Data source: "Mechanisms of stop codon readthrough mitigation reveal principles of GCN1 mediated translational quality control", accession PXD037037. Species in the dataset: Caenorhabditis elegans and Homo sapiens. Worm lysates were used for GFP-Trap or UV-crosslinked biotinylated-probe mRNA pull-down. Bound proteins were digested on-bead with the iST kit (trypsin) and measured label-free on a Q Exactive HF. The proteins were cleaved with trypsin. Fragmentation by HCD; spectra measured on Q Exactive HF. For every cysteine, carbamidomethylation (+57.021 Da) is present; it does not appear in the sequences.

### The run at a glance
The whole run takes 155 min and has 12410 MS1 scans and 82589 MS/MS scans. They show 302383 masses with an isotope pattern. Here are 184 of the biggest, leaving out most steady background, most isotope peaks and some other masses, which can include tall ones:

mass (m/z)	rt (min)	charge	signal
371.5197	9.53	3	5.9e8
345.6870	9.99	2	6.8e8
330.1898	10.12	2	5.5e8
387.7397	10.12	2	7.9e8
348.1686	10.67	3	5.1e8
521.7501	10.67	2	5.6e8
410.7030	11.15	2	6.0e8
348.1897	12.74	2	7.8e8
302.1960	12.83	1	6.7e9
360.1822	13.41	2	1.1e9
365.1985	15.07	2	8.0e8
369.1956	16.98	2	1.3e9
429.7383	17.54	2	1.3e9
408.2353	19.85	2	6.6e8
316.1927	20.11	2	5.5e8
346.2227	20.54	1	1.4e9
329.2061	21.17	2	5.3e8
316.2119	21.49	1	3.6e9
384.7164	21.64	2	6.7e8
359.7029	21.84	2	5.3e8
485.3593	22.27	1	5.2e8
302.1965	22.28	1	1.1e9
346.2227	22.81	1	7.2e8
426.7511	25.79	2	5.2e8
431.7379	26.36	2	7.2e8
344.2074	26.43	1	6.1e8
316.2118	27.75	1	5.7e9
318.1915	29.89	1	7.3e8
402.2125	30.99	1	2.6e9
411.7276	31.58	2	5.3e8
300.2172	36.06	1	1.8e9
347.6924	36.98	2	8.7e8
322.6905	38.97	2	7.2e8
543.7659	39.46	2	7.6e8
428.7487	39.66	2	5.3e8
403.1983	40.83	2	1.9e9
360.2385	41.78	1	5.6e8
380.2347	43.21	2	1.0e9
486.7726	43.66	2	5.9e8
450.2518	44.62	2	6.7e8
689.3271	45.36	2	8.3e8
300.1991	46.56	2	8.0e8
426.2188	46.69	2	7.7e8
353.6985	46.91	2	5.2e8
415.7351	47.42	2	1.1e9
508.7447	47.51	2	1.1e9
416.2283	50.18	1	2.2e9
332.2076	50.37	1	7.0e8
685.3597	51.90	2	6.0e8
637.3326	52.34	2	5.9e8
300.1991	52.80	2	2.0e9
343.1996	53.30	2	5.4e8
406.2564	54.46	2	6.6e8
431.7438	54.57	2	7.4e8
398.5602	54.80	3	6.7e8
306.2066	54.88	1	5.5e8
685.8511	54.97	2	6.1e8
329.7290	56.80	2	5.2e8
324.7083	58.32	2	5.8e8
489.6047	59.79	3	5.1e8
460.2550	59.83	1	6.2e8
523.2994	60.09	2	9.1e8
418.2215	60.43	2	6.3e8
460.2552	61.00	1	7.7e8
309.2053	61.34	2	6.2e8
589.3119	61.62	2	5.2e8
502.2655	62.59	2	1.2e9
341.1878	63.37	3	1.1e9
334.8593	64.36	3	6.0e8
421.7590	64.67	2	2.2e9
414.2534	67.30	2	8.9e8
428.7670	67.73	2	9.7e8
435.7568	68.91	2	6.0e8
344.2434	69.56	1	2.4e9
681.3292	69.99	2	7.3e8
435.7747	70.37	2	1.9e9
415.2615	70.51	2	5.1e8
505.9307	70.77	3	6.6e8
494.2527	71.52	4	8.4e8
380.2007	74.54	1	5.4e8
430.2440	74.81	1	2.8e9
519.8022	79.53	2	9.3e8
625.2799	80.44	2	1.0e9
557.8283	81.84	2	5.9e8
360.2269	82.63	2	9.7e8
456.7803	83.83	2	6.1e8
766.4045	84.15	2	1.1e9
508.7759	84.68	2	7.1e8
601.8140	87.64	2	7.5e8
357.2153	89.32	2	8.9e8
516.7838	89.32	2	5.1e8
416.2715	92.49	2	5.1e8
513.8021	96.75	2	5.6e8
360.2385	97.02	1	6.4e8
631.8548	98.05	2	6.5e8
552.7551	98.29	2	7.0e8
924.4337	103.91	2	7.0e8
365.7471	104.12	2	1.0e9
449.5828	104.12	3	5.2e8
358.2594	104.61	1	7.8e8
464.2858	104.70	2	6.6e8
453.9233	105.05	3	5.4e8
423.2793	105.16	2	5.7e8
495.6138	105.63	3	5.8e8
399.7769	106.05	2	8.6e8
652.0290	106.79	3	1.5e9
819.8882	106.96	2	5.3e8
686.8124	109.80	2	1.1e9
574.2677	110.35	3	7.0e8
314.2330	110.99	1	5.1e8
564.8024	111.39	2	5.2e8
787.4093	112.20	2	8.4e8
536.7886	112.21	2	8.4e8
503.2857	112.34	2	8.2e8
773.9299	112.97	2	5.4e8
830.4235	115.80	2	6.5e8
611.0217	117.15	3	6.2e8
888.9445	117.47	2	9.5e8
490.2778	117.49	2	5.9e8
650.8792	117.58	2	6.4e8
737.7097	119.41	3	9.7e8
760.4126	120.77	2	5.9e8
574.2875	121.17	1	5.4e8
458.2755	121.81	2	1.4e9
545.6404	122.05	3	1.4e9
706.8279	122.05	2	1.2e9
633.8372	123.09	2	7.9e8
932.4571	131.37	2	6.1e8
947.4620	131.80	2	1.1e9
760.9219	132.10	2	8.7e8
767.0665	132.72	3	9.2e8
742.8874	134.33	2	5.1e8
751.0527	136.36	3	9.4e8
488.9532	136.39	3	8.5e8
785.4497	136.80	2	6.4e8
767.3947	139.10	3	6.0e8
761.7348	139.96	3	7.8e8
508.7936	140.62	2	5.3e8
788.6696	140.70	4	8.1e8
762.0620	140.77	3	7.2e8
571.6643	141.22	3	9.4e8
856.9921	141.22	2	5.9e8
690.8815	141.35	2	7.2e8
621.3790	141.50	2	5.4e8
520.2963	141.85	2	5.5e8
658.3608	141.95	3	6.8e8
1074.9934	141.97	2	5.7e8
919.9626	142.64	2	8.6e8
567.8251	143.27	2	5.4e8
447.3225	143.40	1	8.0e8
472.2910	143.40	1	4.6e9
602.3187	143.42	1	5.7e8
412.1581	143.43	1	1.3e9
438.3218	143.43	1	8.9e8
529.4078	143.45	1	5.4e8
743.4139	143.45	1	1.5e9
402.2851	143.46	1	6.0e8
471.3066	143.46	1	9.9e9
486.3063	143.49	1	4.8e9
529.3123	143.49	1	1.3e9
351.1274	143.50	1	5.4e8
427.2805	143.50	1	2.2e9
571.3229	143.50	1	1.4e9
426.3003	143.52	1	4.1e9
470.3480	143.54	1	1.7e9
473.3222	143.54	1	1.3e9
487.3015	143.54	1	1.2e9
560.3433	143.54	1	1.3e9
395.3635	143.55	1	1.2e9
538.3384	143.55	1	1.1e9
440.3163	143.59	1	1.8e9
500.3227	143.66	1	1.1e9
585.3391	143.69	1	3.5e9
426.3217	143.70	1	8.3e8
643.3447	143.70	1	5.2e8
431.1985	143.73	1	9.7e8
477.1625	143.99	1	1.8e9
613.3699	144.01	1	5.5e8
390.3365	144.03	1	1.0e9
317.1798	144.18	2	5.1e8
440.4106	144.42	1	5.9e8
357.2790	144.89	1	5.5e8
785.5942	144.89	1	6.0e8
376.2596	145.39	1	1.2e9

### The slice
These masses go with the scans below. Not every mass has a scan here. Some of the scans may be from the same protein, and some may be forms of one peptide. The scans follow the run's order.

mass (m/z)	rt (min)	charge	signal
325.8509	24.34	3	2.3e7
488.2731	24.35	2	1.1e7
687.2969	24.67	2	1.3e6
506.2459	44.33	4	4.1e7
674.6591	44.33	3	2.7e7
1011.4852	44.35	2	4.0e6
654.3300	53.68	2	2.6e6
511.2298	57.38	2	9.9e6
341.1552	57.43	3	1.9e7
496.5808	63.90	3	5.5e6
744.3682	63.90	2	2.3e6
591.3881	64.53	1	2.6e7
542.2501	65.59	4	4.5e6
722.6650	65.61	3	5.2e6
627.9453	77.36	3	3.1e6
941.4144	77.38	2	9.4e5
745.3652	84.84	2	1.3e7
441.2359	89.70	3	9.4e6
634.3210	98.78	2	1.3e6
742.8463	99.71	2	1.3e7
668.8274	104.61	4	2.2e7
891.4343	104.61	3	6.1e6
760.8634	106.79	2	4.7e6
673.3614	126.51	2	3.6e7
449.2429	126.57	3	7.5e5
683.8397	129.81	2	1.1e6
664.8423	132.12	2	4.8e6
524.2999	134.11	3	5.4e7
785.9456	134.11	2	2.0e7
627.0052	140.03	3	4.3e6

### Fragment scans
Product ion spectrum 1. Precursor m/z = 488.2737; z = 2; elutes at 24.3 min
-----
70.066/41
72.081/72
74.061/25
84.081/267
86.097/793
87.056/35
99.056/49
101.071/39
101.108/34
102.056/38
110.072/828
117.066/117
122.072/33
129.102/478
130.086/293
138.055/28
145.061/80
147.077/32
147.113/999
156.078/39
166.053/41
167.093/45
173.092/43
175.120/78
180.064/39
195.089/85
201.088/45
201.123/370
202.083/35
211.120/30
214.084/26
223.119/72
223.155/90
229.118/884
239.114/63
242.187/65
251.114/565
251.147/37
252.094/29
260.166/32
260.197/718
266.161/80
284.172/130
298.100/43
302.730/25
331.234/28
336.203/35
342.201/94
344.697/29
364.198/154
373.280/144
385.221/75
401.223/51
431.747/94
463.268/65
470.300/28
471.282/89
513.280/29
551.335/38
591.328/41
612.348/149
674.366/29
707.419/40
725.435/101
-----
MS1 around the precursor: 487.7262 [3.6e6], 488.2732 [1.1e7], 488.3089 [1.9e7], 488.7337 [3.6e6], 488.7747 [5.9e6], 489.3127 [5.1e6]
What each peak is:
147.113 y1
284.172 y2
385.221 y3
513.280 y4
612.348 y5
725.435 y6
431.747 y7++
251.114 b2
364.198 b3
463.268 b4
591.328 b5
129.102 y1-H2O
130.086 y1-NH3
266.161 y2-H2O
707.419 y6-H2O
674.366 b6-H2O
223.119 a2
336.203 a3
211.120 int. TH-CO
239.114 int. TH
72.081 imm(V)
74.061 imm(T)
84.081 imm(K-NH3)
86.097 imm(L/I)
101.071 imm(Q)
101.108 imm(K)
110.072 imm(H)
Peptide matches: {"[Acetyl]-AHIVQTHK": "confident"}
From: Protein F37C4.5 (F37C4.5, O44400)

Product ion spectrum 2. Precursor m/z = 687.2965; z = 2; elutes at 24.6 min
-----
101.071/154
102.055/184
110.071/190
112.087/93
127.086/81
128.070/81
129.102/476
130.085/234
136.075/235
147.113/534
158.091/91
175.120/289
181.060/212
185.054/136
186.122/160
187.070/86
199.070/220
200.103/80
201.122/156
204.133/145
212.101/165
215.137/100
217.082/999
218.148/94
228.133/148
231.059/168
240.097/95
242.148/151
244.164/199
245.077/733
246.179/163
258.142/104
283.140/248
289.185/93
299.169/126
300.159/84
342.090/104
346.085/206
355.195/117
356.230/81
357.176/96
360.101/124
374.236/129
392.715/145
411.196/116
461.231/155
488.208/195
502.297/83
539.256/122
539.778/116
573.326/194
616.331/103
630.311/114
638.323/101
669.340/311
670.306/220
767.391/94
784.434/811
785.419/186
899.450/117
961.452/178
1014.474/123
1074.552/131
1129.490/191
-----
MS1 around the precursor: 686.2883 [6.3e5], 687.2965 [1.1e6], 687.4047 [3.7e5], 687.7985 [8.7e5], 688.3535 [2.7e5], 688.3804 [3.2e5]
What each peak is:
147.113 y1
246.179 y2
374.236 y3
502.297 y4
573.326 y5
784.434 y7
392.715 y7++
899.450 y8
1014.474 y9
1129.490 y10
245.077 b2
360.101 b3
129.102 y1-H2O
130.085 y1-NH3
767.391 y7-NH3
342.090 b3-H2O
217.082 a2
283.140 int. PNA
346.085 int. DDD
411.196 int. PNAQ
539.256 int. PNAQQ
638.323 int. PNAQQV
101.071 imm(Q)
102.055 imm(E)
Peptide matches: {"DEDDDPNAQQVK": "confident"}
From: Striatin N-terminal domain-containing protein (cash-1, A0A486WY88)

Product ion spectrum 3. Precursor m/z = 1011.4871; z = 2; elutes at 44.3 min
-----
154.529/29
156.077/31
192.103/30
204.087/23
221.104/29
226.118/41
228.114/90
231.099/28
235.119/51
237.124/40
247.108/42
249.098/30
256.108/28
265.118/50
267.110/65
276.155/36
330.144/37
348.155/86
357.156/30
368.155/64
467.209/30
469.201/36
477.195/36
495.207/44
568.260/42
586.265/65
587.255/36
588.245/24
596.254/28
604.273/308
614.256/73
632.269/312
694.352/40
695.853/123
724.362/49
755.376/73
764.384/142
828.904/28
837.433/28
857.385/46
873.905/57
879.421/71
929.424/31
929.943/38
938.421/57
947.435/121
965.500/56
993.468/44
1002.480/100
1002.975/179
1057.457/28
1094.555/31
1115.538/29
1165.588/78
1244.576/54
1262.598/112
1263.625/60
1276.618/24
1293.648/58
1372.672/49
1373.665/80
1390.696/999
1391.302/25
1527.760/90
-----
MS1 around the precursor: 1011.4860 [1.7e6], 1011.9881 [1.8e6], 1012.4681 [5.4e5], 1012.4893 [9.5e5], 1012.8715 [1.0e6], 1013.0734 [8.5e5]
What each peak is:
276.155 y2
568.260 y4
724.362 y5
837.433 y6
965.500 y7
1094.555 y8
1165.588 y9
1293.648 y10
1390.696 y11
695.853 y11++
1527.760 y12
764.384 y12++
828.904 y13++
879.421 y14++
929.943 y15++
265.118 b2
495.207 b4
632.269 b5
857.385 b7
1057.457 b9
873.905 b14++
938.421 b15++
1276.618 y10-NH3
1372.672 y11-H2O
1373.665 y11-NH3
755.376 y12-H2O++
247.108 b2-H2O
348.155 b3-H2O
477.195 b4-H2O
614.256 b5-H2O
929.424 b15-H2O++
237.124 a2
604.273 a5
1002.480 parent-H2O++
1002.975 parent-NH3++
226.118 int. PQ
231.099 int. TE
235.119 int. HP
249.098 int. EH-H2O
267.110 int. EH
368.155 int. TEH
469.201 int. TTEH
Peptide matches: {"YTTEHPQAEQIRYEEK": "confident"}
From: Protein F37C4.5 (F37C4.5, O44400)

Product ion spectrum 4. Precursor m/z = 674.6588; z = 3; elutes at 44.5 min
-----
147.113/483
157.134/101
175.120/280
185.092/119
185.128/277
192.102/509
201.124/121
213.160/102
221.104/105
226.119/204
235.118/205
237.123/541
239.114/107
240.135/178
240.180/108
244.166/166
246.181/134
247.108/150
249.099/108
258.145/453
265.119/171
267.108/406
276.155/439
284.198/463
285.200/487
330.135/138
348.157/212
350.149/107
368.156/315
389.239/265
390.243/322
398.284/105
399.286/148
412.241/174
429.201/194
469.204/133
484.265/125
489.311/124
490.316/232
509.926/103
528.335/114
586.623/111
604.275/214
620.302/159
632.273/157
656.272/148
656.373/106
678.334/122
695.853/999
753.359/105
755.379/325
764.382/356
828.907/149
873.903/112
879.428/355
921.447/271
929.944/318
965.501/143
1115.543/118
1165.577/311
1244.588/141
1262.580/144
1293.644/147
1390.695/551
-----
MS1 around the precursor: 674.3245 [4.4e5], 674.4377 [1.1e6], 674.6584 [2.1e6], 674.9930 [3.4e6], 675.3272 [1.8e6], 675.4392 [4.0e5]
The same neutral mass as scan 3, at another charge and at about the same time. The peaks in common include scan 3's y9, y10, y11, y11++, y12++, y13++, y14++ and y15++.
What each peak is:
147.113 y1
276.155 y2
965.501 y7
1165.577 y9
1293.644 y10
1390.695 y11
695.853 y11++
764.382 y12++
828.907 y13++
879.428 y14++
586.623 y14+++
929.944 y15++
620.302 y15+++
265.119 b2
632.273 b5
873.903 b14++
258.145 y2-H2O
755.379 y12-H2O++
921.447 y15-NH3++
247.108 b2-H2O
348.157 b3-H2O
237.123 a2
604.275 a5
226.119 int. PQ
235.118 int. HP
239.114 int. EH-CO
249.099 int. EH-H2O
267.108 int. EH
350.149 int. TEH-H2O
368.156 int. TEH
469.204 int. TTEH
Peptide matches: {"YTTEHPQAEQIRYEEK": "confident"}
From: Protein F37C4.5 (F37C4.5, O44400)

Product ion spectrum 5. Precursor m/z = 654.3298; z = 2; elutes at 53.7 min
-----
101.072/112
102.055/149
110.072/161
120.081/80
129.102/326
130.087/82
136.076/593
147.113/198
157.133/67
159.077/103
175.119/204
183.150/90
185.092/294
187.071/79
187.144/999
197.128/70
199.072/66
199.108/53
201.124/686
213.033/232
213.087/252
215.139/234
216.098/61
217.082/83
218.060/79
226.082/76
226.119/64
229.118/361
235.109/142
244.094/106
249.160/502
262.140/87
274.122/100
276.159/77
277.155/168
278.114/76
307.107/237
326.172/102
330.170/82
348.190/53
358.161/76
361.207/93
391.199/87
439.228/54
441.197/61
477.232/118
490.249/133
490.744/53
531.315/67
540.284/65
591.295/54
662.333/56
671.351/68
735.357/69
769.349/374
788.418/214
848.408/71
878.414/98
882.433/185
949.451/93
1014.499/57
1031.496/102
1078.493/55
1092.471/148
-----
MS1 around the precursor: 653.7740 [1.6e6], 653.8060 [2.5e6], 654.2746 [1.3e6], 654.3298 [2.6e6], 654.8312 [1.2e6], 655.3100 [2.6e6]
What each peak is:
276.159 y2
477.232 y4
788.418 y7
1031.496 y9
277.155 b2
391.199 b3
1014.499 b9-H2O
249.160 a2
102.055 imm(E)
136.076 imm(Y)
Peptide matches: {"IYNEPTISNKE": "fairly confident"}
From: Mitochondrial fission process protein 1 (mtp-18, Q8T3C8)

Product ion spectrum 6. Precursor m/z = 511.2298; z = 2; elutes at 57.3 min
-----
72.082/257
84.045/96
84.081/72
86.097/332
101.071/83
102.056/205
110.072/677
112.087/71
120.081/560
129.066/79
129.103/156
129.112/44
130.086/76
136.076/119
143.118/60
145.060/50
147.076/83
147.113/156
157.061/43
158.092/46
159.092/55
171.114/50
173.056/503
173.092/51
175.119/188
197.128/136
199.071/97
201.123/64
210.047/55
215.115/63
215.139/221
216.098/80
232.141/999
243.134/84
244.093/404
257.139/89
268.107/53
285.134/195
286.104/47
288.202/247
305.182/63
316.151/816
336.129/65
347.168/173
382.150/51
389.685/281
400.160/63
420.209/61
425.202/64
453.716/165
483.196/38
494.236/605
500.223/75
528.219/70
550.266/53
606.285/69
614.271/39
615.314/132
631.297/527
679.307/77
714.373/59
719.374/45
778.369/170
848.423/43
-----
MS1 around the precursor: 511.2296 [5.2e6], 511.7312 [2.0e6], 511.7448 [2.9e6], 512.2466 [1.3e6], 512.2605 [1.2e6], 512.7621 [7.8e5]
What each peak is:
175.119 y1
232.141 y2
347.168 y3
494.236 y4
631.297 y5
316.151 y5++
778.369 y6
389.685 y6++
425.202 y7++
453.716 y8++
173.056 b2
244.093 b3
528.219 b5
158.092 y1-NH3
215.115 y2-NH3
614.271 y5-NH3
145.060 a2
216.098 a3
500.223 a5
101.071 int. GA-CO
129.066 int. GA
257.139 int. FH-CO
285.134 int. FH
400.160 int. HFD
110.072 imm(H)
112.087 imm(R-NH3)
120.081 imm(F)
129.112 imm(R)
Peptide matches: {"DGAFHFDGR": "confident"}
From: Protein F37C4.5 (F37C4.5, O44400)
Probable second peptide in the scan: SSEIWDSAK/2 at m/z 511.75, with y1 147.113, y3 305.182, y4 420.209, y5 606.285, y6 719.374

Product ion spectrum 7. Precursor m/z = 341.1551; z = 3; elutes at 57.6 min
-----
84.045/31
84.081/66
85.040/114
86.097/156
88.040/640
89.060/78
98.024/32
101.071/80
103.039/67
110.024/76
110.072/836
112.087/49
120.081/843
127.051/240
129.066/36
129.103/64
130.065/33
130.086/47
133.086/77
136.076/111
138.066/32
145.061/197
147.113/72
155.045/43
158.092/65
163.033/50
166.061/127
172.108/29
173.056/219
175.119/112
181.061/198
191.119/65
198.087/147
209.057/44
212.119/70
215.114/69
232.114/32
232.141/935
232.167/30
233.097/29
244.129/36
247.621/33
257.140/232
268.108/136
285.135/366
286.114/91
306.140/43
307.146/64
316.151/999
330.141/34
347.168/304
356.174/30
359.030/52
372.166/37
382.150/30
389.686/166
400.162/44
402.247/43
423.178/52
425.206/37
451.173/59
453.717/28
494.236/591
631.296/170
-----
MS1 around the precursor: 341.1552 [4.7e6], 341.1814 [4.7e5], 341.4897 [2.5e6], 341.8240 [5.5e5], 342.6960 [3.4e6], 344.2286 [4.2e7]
Same neutral mass as scan 6, at another charge and at about the same time. Recurring here: scan 6's y2, y3, y4, y5, y5++, y6++, y7++ and y8++.
What each peak is:
175.119 y1
232.141 y2
347.168 y3
494.236 y4
247.621 y4++
631.296 y5
316.151 y5++
389.686 y6++
425.206 y7++
453.717 y8++
173.056 b2
158.092 y1-NH3
215.114 y2-NH3
330.141 y3-NH3
307.146 y5-H2O++
155.045 b2-H2O
88.040 a1
145.061 a2
101.071 int. GA-CO
129.066 int. GA
257.140 int. FH-CO
285.135 int. FH
356.174 int. AFH
400.162 int. HFD
110.072 imm(H)
112.087 imm(R-NH3)
120.081 imm(F)
Peptide matches: {"DGAFHFDGR": "confident"}
From: Protein F37C4.5 (F37C4.5, O44400)

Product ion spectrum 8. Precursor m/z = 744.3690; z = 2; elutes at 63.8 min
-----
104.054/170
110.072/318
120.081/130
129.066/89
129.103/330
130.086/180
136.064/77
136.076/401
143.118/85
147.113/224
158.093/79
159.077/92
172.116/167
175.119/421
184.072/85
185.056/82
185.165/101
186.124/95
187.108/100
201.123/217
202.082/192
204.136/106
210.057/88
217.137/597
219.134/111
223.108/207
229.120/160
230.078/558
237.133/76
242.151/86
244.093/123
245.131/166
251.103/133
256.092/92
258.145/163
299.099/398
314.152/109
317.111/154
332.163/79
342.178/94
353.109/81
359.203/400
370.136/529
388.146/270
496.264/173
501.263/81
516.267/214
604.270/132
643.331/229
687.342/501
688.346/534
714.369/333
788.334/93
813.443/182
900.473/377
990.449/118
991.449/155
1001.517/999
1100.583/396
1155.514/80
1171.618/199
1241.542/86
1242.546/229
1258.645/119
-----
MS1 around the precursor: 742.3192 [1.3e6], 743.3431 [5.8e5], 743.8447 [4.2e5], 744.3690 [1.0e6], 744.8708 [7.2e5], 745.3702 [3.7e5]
What each peak is:
175.119 y1
359.203 y3
496.264 y4
643.331 y5
714.369 y6
813.443 y7
900.473 y8
1001.517 y9
501.263 y9++
1100.583 y10
1171.618 y11
1258.645 y12
687.342 y13++
230.078 b2
317.111 b3
388.146 b4
158.093 y1-NH3
342.178 y3-NH3
299.099 b3-H2O
370.136 b4-H2O
202.082 a2
159.077 int. SA
187.108 int. SV
201.123 int. VT
258.145 int. SAV
110.072 imm(H)
120.081 imm(F)
Peptide matches: {"NDSAVTSVAFHPSR": "confident"}
From: Striatin N-terminal domain-containing protein (cash-1, A0A486WY88)

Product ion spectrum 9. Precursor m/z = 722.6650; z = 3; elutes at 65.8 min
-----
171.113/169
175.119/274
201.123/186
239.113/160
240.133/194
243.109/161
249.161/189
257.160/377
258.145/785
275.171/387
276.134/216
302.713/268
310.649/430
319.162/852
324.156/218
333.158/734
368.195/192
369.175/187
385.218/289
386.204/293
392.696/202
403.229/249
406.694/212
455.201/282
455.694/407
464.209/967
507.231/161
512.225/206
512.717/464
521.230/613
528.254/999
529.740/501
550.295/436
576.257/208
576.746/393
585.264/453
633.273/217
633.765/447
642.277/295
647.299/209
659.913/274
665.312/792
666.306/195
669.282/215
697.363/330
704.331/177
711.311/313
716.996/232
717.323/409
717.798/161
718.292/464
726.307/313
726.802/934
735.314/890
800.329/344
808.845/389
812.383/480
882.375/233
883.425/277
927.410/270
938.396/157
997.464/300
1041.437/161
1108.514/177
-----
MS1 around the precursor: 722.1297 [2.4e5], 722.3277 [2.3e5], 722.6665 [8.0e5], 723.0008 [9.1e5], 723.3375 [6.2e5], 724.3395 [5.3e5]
What each peak is:
275.171 y2
403.229 y3
550.295 y4
697.363 y5
883.425 y7
997.464 y8
528.254 b4
665.312 b5
333.158 b5++
812.383 b6
406.694 b6++
927.410 b7
464.209 b7++
1041.437 b8
521.230 b8++
585.264 b9++
642.277 b10++
735.314 b12++
808.845 b13++
882.375 b14++
257.160 y2-H2O
258.145 y2-NH3
385.218 y3-H2O
386.204 y3-NH3
1108.514 y9-NH3
647.299 b5-H2O
324.156 b5-H2O++
455.201 b7-H2O++
455.694 b7-NH3++
512.225 b8-H2O++
512.717 b8-NH3++
576.257 b9-H2O++
576.746 b9-NH3++
633.273 b10-H2O++
633.765 b10-NH3++
669.282 b11-NH3++
726.307 b12-H2O++
726.802 b12-NH3++
800.329 b13-NH3++
716.996 parent-NH3+++
243.109 int. NQ
276.134 int. FQ
Peptide matches: {"QRQDHFDNQNADFFQQK": "confident"}
From: Peptidase S28 (pcp-3, O02252)

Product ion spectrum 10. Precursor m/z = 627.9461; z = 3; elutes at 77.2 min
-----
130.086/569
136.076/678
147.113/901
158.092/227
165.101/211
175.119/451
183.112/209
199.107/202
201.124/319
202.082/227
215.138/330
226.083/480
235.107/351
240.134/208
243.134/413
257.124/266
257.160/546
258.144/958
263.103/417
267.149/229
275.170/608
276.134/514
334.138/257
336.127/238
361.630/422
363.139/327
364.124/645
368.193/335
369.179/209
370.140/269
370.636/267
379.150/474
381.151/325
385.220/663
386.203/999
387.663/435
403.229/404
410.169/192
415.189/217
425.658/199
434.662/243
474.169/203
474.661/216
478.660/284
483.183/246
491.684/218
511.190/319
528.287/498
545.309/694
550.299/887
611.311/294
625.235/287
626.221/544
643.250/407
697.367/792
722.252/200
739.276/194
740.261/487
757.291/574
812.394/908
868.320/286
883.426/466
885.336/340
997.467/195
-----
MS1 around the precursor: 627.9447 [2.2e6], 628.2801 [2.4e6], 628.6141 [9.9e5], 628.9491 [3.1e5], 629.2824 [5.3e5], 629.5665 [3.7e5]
Against scan 9, the neutral mass is about 284.16 Da lighter. Shared peaks include that scan's y2, y3, y4, y5, y7 and y8. Shifted by that mass, divided by the ion's charge: scan 9's b5 to 381.151 (b3 here), b7 to 643.250 (b5 here), b8 to 757.291 (b6 here), b8++ to 379.150 (b6++ here).
What each peak is:
147.113 y1
275.170 y2
403.229 y3
550.299 y4
697.367 y5
812.394 y6
883.426 y7
997.467 y8
381.151 b3
643.250 b5
757.291 b6
379.150 b6++
885.336 b7
130.086 y1-NH3
257.160 y2-H2O
258.144 y2-NH3
385.220 y3-H2O
386.203 y3-NH3
226.083 b2-H2O
363.139 b3-H2O
364.124 b3-NH3
511.190 b4-NH3
625.235 b5-H2O
626.221 b5-NH3
739.276 b6-H2O
740.261 b6-NH3
370.140 b6-H2O++
370.636 b6-NH3++
868.320 b7-NH3
434.662 b7-NH3++
491.684 b8-NH3++
235.107 int. FD-CO
257.124 int. QQ
263.103 int. FD
276.134 int. FQ
334.138 int. ADF
410.169 int. DFF
Peptide matches: {"QDHFDNQNADFFQQK": "confident"}
From: Peptidase S28 (pcp-3, O02252)

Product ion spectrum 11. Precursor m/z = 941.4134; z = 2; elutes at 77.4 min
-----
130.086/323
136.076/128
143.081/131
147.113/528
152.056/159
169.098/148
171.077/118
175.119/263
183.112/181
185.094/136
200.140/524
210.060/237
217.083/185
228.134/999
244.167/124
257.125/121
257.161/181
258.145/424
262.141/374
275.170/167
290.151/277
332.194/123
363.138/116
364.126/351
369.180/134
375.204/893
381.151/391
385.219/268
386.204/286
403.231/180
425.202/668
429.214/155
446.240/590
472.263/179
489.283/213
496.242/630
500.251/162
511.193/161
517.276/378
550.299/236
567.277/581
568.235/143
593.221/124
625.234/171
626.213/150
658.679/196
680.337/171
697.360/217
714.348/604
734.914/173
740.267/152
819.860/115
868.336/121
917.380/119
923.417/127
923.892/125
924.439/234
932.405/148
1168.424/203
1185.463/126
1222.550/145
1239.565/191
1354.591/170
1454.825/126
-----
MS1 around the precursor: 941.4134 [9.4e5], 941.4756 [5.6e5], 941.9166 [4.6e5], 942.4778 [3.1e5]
Same neutral mass as scan 10, at another charge and at about the same time. Recurring here: scan 10's b3, y1, y2, y3, y4 and y5.
What each peak is:
147.113 y1
275.170 y2
403.231 y3
550.299 y4
697.360 y5
1239.565 y10
1354.591 y11
819.860 y13++
381.151 b3
1185.463 b10
593.221 b10++
130.086 y1-NH3
257.161 y2-H2O
258.145 y2-NH3
385.219 y3-H2O
386.204 y3-NH3
680.337 y5-NH3
1222.550 y10-NH3
363.138 b3-H2O
364.126 b3-NH3
511.193 b4-NH3
625.234 b5-H2O
626.213 b5-NH3
740.267 b6-NH3
868.336 b7-NH3
1168.424 b10-NH3
932.405 parent-H2O++
Peptide matches: {"QDHFDNQNADFFQQK": "confident"}
From: Peptidase S28 (pcp-3, O02252)

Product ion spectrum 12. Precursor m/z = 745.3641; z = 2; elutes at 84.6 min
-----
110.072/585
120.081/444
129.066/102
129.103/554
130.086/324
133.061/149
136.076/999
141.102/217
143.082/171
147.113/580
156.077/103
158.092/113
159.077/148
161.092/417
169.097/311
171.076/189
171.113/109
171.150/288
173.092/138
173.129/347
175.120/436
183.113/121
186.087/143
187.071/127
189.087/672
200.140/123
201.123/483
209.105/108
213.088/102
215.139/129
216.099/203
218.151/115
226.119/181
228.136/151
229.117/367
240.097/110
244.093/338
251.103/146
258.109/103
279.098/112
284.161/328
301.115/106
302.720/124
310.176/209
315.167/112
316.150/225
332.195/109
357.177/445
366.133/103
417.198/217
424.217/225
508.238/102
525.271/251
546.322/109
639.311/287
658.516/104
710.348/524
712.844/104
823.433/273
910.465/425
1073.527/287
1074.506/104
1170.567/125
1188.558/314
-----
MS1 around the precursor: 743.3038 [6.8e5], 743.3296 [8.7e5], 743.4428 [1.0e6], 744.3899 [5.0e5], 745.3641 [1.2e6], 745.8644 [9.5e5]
What each peak is:
147.113 y1
310.176 y2
424.217 y3
525.271 y4
639.311 y5
710.348 y6
823.433 y7
910.465 y8
1073.527 y9
1188.558 y10
189.087 b2
417.198 b4
129.103 y1-H2O
130.086 y1-NH3
508.238 y4-NH3
171.076 b2-H2O
284.161 b3-H2O
161.092 a2
158.092 int. AN-CO
173.129 int. SI-CO
183.113 int. SI-H2O
186.087 int. AN
201.123 int. SI
216.099 int. NT
229.117 int. ID
251.103 int. YS
279.098 int. DY
316.150 int. SID
366.133 int. DYS
136.076 imm(Y)
Peptide matches: {"TSIDYSIANTNYK": "confident"}
From: Peptidase S28 (pcp-3, O02252)

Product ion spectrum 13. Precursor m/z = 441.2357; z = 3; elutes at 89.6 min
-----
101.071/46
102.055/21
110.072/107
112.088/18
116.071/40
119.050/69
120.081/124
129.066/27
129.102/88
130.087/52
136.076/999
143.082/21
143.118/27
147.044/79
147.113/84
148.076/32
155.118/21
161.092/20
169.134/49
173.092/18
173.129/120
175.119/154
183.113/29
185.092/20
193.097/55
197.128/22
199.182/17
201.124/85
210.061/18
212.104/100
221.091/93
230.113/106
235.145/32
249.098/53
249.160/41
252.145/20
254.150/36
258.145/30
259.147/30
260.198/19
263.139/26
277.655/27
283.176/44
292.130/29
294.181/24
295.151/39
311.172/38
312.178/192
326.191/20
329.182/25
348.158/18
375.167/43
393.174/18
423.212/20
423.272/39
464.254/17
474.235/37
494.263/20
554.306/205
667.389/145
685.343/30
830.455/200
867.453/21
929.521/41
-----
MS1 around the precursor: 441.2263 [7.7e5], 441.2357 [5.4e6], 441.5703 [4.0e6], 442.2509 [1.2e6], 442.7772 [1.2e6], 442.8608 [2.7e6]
What each peak is:
175.119 y1
312.178 y2
554.306 y4
277.655 y4++
667.389 y5
830.455 y6
929.521 y7
221.091 b2
292.130 b3
393.174 b4
295.151 y2-NH3
423.212 y3-H2O
375.167 b4-H2O
474.235 b5-H2O
193.097 a2
101.071 int. GA-CO
129.066 int. GA
173.092 int. AT
173.129 int. TV-CO
183.113 int. TV-H2O
201.124 int. TV
212.104 int. GAT-H2O
230.113 int. GAT
235.145 int. VY-CO
263.139 int. VY
329.182 int. GATV
102.055 imm(E)
110.072 imm(H)
112.088 imm(R-NH3)
136.076 imm(Y)
Peptide matches: {"YGATVYLLEHR": "confident"}
From: Peptidase S28 (pcp-3, O02252)

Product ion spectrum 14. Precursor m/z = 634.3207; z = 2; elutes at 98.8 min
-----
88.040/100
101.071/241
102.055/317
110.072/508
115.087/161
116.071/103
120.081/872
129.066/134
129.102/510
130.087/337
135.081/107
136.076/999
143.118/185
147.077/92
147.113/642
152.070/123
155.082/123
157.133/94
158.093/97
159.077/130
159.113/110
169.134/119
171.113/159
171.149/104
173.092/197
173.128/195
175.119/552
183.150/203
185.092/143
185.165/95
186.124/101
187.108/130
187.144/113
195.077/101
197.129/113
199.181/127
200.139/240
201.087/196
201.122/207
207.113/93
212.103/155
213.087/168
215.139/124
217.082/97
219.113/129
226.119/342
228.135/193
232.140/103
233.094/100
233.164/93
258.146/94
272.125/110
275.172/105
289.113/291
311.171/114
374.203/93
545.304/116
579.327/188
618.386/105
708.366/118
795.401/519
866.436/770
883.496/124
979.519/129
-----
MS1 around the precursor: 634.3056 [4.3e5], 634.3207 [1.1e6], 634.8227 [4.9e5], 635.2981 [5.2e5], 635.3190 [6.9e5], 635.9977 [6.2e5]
What each peak is:
175.119 y1
232.140 y2
579.327 y5
708.366 y6
795.401 y7
866.436 y8
979.519 y9
289.113 b3
158.093 y1-NH3
147.077 a2
258.146 int. SIG
102.055 imm(E)
120.081 imm(F)
Peptide matches: {"SSNIASEFSIGR": "confident"}
From: Protein F37C4.5 (F37C4.5, O44400)

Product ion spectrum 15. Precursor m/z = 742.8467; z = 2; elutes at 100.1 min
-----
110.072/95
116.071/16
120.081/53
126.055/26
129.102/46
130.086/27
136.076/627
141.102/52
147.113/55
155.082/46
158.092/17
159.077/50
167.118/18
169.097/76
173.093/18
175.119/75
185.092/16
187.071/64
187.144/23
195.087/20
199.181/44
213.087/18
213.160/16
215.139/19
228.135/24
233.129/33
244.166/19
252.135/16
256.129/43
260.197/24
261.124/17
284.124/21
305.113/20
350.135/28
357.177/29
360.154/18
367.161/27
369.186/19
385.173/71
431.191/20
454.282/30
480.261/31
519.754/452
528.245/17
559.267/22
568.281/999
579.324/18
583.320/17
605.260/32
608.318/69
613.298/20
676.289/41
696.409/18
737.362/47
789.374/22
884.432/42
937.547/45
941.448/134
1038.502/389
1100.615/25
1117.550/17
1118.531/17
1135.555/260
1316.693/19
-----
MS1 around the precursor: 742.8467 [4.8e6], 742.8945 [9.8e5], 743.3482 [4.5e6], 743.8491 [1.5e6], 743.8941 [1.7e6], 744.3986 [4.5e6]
What each peak is:
175.119 y1
480.261 y4
608.318 y5
737.362 y6
369.186 y6++
884.432 y7
941.448 y8
1038.502 y9
519.754 y9++
1135.555 y10
568.281 y10++
187.071 b2
350.135 b3
158.092 y1-NH3
1117.550 y10-H2O
1118.531 y10-NH3
159.077 a2
155.082 int. PG
233.129 int. YP-CO
252.135 int. PPG
261.124 int. YP
431.191 int. PGFE
528.245 int. PPGFE
120.081 imm(F)
136.076 imm(Y)
Peptide matches: {"DAYPPGFEQGTFR": "confident"}
From: Peptidase S28 (pcp-3, O02252)

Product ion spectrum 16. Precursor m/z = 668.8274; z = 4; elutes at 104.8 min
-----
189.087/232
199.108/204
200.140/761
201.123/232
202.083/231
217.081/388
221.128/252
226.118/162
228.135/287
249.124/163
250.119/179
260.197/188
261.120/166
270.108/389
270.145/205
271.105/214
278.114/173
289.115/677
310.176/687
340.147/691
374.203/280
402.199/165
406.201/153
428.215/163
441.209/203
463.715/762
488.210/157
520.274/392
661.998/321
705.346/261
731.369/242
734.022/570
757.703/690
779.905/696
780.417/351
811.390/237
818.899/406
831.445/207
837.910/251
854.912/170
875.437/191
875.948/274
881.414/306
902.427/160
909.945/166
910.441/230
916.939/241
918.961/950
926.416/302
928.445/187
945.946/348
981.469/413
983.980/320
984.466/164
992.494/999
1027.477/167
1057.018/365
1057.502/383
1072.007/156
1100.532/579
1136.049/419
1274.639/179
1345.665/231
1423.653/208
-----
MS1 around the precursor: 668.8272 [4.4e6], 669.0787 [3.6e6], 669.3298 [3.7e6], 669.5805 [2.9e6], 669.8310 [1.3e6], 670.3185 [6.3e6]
What each peak is:
310.176 y2
811.390 y6
406.201 y6++
926.416 y7
463.715 y7++
818.899 y14++
875.437 y15++
918.961 y16++
992.494 y17++
661.998 y17+++
1057.018 y18++
1100.532 y19++
734.022 y19+++
1136.049 y20++
757.703 y20+++
289.115 b3
402.199 b4
909.945 y16-H2O++
910.441 y16-NH3++
983.980 y17-NH3++
271.105 b3-H2O
261.120 a3
374.203 a4
189.087 int. SE-CO
200.140 int. NI-CO
201.123 int. SI
202.083 int. SN
217.081 int. SE
228.135 int. NI
270.145 int. PAT
488.210 int. DDRT
Peptide matches: {"SSNIASEFSIGRPATIDDRTDEYK": "confident"}
From: Protein F37C4.5 (F37C4.5, O44400)

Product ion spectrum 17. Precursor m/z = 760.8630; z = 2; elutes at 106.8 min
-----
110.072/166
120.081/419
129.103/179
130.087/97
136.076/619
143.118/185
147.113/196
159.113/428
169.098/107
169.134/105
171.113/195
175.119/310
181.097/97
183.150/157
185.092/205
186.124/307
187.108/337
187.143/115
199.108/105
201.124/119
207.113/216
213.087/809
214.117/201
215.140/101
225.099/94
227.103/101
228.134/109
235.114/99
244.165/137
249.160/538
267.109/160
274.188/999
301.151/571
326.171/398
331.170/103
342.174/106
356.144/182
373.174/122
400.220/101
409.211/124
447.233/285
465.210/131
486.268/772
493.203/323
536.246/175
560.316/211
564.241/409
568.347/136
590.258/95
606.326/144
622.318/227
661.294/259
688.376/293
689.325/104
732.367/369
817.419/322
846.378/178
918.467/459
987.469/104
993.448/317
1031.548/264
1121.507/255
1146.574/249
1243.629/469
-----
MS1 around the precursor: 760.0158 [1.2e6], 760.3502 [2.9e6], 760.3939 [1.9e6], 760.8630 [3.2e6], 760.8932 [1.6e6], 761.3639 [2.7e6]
What each peak is:
175.119 y1
274.188 y2
486.268 y4
846.378 y7
993.448 y8
1121.507 y9
187.108 b2
301.151 b3
400.220 b4
169.098 b2-H2O
159.113 a2
120.081 imm(F)
Peptide matches: {"SVNVQFNMDPDVR": "confident"}
From: Peptidase S28 (pcp-3, O02252)
Probable second peptide in the scan: LYPDLTEQISNAR/2 at m/z 760.39, with y4 447.233, y5 560.316, y6 688.376, y7 817.419, y8 918.467, y9 1031.548, y10 1146.574, y11 1243.629

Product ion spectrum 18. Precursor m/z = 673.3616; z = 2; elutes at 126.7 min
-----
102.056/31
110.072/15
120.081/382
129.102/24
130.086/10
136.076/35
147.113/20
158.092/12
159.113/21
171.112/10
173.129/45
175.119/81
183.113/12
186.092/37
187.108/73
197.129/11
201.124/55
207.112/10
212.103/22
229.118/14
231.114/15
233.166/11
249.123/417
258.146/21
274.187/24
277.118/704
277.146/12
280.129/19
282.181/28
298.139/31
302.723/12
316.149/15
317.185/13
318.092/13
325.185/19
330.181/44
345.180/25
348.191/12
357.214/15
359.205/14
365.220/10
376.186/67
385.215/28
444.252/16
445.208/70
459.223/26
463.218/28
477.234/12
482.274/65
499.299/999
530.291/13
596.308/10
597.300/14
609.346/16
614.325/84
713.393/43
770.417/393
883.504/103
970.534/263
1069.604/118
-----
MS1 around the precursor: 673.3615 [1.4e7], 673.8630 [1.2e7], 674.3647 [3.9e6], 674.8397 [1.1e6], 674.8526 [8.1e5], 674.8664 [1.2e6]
What each peak is:
175.119 y1
499.299 y4
614.325 y5
713.393 y6
770.417 y7
883.504 y8
970.534 y9
1069.604 y10
277.118 b2
376.186 b3
463.218 b4
158.092 y1-NH3
385.215 y3-NH3
482.274 y4-NH3
596.308 y5-H2O
597.300 y5-NH3
445.208 b4-H2O
249.123 a2
348.191 a3
159.113 int. VS-CO
171.112 int. LG
173.129 int. SL-CO
183.113 int. SL-H2O
187.108 int. VS
201.124 int. SL
212.103 int. PN
229.118 int. EV
258.146 int. SLG
298.139 int. EVS-H2O
316.149 int. EVS
325.185 int. PNI
357.214 int. VSLG
102.056 imm(E)
120.081 imm(F)
Peptide matches: {"FEVSLGVDPNIR": "confident"}
From: Protein F37C4.5 (F37C4.5, O44400)

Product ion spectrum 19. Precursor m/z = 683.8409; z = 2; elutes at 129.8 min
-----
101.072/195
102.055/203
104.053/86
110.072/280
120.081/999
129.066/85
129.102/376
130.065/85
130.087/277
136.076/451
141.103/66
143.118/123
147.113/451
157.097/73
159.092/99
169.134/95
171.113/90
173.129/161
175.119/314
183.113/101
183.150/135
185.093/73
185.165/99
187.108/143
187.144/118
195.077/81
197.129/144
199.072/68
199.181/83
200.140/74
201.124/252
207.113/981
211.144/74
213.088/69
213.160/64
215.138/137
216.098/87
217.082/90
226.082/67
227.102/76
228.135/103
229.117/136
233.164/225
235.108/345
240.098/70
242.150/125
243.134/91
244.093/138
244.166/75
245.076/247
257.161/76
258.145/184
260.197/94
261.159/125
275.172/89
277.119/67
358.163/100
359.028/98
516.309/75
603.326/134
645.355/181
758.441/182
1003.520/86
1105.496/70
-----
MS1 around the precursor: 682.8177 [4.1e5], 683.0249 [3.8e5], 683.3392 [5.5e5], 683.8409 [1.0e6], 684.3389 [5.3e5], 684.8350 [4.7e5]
What each peak is:
147.113 y1
275.172 y2
516.309 y4
645.355 y5
758.441 y6
1003.520 y8
235.108 b2
129.102 y1-H2O
130.087 y1-NH3
257.161 y2-H2O
258.145 y2-NH3
207.113 a2
101.072 imm(Q)
102.055 imm(E)
104.053 imm(M)
120.081 imm(F)
Peptide matches: {"SFENMIEQLQK": "confident"}
From: SPK domain-containing protein (CELE_H05C05.2, H2L0A7)

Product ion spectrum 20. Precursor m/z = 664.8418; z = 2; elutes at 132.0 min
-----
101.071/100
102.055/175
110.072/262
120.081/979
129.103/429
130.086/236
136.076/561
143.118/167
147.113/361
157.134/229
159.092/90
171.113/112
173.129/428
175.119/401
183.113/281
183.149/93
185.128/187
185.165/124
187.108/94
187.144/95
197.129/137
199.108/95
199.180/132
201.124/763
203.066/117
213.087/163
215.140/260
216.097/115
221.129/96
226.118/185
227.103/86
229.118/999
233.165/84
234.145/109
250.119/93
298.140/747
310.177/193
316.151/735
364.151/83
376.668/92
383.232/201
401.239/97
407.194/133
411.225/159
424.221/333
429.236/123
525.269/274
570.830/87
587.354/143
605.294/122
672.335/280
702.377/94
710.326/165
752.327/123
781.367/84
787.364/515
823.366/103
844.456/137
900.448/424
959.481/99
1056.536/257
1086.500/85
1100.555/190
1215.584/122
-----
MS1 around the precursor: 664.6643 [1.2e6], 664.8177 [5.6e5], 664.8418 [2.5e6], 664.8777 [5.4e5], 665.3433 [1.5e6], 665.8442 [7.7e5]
What each peak is:
147.113 y1
310.177 y2
424.221 y3
525.269 y4
672.335 y5
787.364 y6
900.448 y7
1100.555 y9
1215.584 y10
229.118 b2
316.151 b3
429.236 b4
129.103 y1-H2O
130.086 y1-NH3
407.194 y3-NH3
298.140 b3-H2O
411.225 b4-H2O
201.124 a2
401.239 a4
203.066 int. DS
216.097 int. TN
364.151 int. DFT
120.081 imm(F)
136.076 imm(Y)
Peptide matches: {"IDSLIDFTNYK": "confident"}
From: a variant or close relative of Peptidase S28 (pcp-3, O02252)

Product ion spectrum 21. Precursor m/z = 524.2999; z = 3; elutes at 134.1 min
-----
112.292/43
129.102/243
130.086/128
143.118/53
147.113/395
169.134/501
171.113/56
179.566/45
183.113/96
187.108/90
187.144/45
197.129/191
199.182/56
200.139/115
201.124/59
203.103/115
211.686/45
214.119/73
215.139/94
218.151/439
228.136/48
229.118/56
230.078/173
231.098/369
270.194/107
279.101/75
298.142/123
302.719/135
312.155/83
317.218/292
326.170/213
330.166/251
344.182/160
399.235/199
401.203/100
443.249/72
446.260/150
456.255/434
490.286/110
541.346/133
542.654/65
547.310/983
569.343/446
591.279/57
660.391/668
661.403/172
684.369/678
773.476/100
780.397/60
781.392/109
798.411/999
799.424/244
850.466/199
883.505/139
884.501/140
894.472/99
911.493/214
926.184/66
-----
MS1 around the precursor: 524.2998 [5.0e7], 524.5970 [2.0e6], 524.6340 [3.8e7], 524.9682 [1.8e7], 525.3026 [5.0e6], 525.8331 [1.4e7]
What each peak is:
147.113 y1
218.151 y2
317.218 y3
446.260 y4
547.310 y5
660.391 y6
773.476 y7
270.194 b2
399.235 b3
456.255 b4
569.343 b5
684.369 b6
798.411 b7
911.493 b8
129.102 y1-H2O
130.086 y1-NH3
200.139 y2-H2O
201.124 y2-NH3
780.397 b7-H2O
781.392 b7-NH3
894.472 b8-NH3
541.346 a5
883.505 a8
143.118 int. GL-CO
171.113 int. GL
187.144 int. IT-CO
197.129 int. IT-H2O
203.103 int. TE-CO
215.139 int. IT
228.136 int. NL
229.118 int. LD
230.078 int. DN
231.098 int. TE
312.155 int. TEV-H2O
326.170 int. ITE-H2O
330.166 int. TEV
344.182 int. ITE
401.203 int. TEVA
443.249 int. ITEV
884.501 a8 M+1
Peptide matches: {"RIEGLDNLITEVAK": "confident"}
From: Protein F37C4.5 (F37C4.5, O44400)

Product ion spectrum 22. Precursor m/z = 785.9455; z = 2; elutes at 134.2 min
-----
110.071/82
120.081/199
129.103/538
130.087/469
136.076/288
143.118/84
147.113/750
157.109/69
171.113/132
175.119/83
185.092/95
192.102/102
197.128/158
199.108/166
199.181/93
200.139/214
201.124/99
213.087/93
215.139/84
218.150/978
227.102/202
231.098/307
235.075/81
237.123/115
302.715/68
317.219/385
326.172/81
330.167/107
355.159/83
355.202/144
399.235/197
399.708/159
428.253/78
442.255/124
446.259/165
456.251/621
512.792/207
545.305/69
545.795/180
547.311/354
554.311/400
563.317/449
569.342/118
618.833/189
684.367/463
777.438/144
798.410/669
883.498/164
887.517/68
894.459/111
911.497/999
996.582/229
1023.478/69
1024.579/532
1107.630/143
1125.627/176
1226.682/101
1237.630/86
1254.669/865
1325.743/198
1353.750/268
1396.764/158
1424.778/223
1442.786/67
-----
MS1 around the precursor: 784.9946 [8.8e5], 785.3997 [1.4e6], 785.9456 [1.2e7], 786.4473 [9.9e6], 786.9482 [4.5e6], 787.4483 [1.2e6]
Same neutral mass as scan 21, in a different charge state and at about the same time. Recurring here: scan 21's b6, b7, b8, y1, y2, y3, y4 and y5.
What each peak is:
147.113 y1
218.150 y2
317.219 y3
446.259 y4
547.311 y5
887.517 y8
399.235 b3
569.342 b5
684.367 b6
798.410 b7
399.708 b7++
911.497 b8
1024.579 b9
512.792 b9++
1125.627 b10
563.317 b10++
1254.669 b11
1353.750 b12
1424.778 b13
129.103 y1-H2O
130.087 y1-NH3
200.139 y2-H2O
201.124 y2-NH3
428.253 y4-H2O
1396.764 y13-H2O
894.459 b8-NH3
554.311 b10-H2O++
618.833 b11-H2O++
883.498 a8
996.582 a9
1226.682 a11
1325.743 a12
777.438 parent-NH3++
143.118 int. GL-CO
171.113 int. GL
197.128 int. IT-H2O
213.087 int. TE-H2O
215.139 int. IT
231.098 int. TE
330.167 int. TEV
Peptide matches: {"RIEGLDNLITEVAK": "confident"}
From: Protein F37C4.5 (F37C4.5, O44400)

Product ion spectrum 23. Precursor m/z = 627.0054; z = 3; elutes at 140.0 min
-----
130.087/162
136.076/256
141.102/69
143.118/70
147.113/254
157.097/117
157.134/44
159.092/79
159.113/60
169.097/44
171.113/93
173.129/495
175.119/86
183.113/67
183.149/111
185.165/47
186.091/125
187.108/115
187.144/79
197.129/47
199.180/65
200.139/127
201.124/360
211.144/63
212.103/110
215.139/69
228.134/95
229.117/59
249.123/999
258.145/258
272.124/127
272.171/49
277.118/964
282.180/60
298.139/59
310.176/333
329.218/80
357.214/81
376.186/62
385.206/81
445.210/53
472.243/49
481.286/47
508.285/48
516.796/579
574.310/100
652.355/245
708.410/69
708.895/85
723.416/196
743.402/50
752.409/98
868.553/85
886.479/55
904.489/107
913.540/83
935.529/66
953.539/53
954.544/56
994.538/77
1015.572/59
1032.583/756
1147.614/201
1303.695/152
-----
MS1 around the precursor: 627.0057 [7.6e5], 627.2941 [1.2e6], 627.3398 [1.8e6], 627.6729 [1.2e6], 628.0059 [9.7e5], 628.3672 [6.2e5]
Relative to scan 18, the neutral mass is about 533.29 Da heavier. Shared peaks include scan 18's b2 and b3. Shifted by that mass: that scan's y1 to 708.410 (y5 here), y4 to 1032.583 (y8 here), y5 to 1147.614 (y9 here), y7 to 1303.695 (y11 here).
What each peak is:
147.113 y1
310.176 y2
708.410 y5
935.529 y7
1032.583 y8
516.796 y8++
1147.614 y9
574.310 y9++
1303.695 y11
652.355 y11++
708.895 y12++
752.409 y13++
277.118 b2
376.186 b3
130.087 y1-NH3
508.285 y8-NH3++
743.402 y13-H2O++
445.210 b4-H2O
249.123 a2
143.118 int. LG-CO
157.097 int. GV
159.113 int. VS-CO
169.097 int. VS-H2O
171.113 int. LG
173.129 int. SL-CO
183.113 int. SL-H2O
187.108 int. VS
200.139 int. NI-CO
201.124 int. SL
212.103 int. PN
228.134 int. NI
229.117 int. EV
258.145 int. SLG
272.124 int. GVD
357.214 int. VSLG
385.206 int. LGVD
481.286 int. PNIR
723.416 int. PNIRIE
136.076 imm(Y)
Peptide matches: {"FEVSLGVDPNIRIEYK": "confident"}
From: Protein F37C4.5 (F37C4.5, O44400)

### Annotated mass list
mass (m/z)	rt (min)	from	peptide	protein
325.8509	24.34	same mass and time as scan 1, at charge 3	[Acetyl]-AHIVQTHK	F37C4.5
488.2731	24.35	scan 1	[Acetyl]-AHIVQTHK	F37C4.5
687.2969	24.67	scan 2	DEDDDPNAQQVK	cash-1
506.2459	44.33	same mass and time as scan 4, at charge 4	YTTEHPQAEQIRYEEK	F37C4.5
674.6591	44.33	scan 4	YTTEHPQAEQIRYEEK	F37C4.5
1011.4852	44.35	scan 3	YTTEHPQAEQIRYEEK	F37C4.5
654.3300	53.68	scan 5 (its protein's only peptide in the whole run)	IYNEPTISNKE	mtp-18 (rests on one peptide)
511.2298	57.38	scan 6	DGAFHFDGR	F37C4.5
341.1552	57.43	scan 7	DGAFHFDGR	F37C4.5
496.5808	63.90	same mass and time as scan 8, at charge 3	NDSAVTSVAFHPSR	cash-1
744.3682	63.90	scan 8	NDSAVTSVAFHPSR	cash-1
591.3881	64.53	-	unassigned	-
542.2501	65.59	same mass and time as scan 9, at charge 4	QRQDHFDNQNADFFQQK	pcp-3
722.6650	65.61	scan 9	QRQDHFDNQNADFFQQK	pcp-3
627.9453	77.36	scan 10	QDHFDNQNADFFQQK	pcp-3
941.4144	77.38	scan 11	QDHFDNQNADFFQQK	pcp-3
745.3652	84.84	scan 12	TSIDYSIANTNYK	pcp-3
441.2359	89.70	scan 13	YGATVYLLEHR	pcp-3
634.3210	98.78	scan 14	SSNIASEFSIGR	F37C4.5
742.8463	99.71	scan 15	DAYPPGFEQGTFR	pcp-3
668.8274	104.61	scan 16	SSNIASEFSIGRPATIDDRTDEYK	F37C4.5
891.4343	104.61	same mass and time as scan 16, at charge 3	SSNIASEFSIGRPATIDDRTDEYK	F37C4.5
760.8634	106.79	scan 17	SVNVQFNMDPDVR	pcp-3
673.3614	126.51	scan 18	FEVSLGVDPNIR	F37C4.5
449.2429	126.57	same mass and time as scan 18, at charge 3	FEVSLGVDPNIR	F37C4.5
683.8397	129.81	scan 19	SFENMIEQLQK	SPK domain-containing protein (H2L0A7)
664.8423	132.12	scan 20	IDSLIDFTNYK	a variant or close relative of pcp-3
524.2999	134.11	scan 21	RIEGLDNLITEVAK	F37C4.5
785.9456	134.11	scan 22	RIEGLDNLITEVAK	F37C4.5
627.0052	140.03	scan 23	FEVSLGVDPNIRIEYK	F37C4.5

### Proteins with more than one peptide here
- Scans 1, 3, 4, 6, 7, 14, 16, 18, 21, 22 and 23: 8 peptides of Protein F37C4.5 (F37C4.5, O44400). These scans cover residues 2-9, 117-130, 134-142, 337-360, 426-441 and 540-555 of its 556 residues.
- Scans 2 and 8: 2 peptides of Striatin N-terminal domain-containing protein (cash-1, A0A486WY88). These scans cover residues 340-351 and 648-661 of its 681 residues.
- Scans 9, 10, 11, 12, 13, 15, 17 and 20: 7 peptides of Peptidase S28 (pcp-3, O02252) or of its close relatives.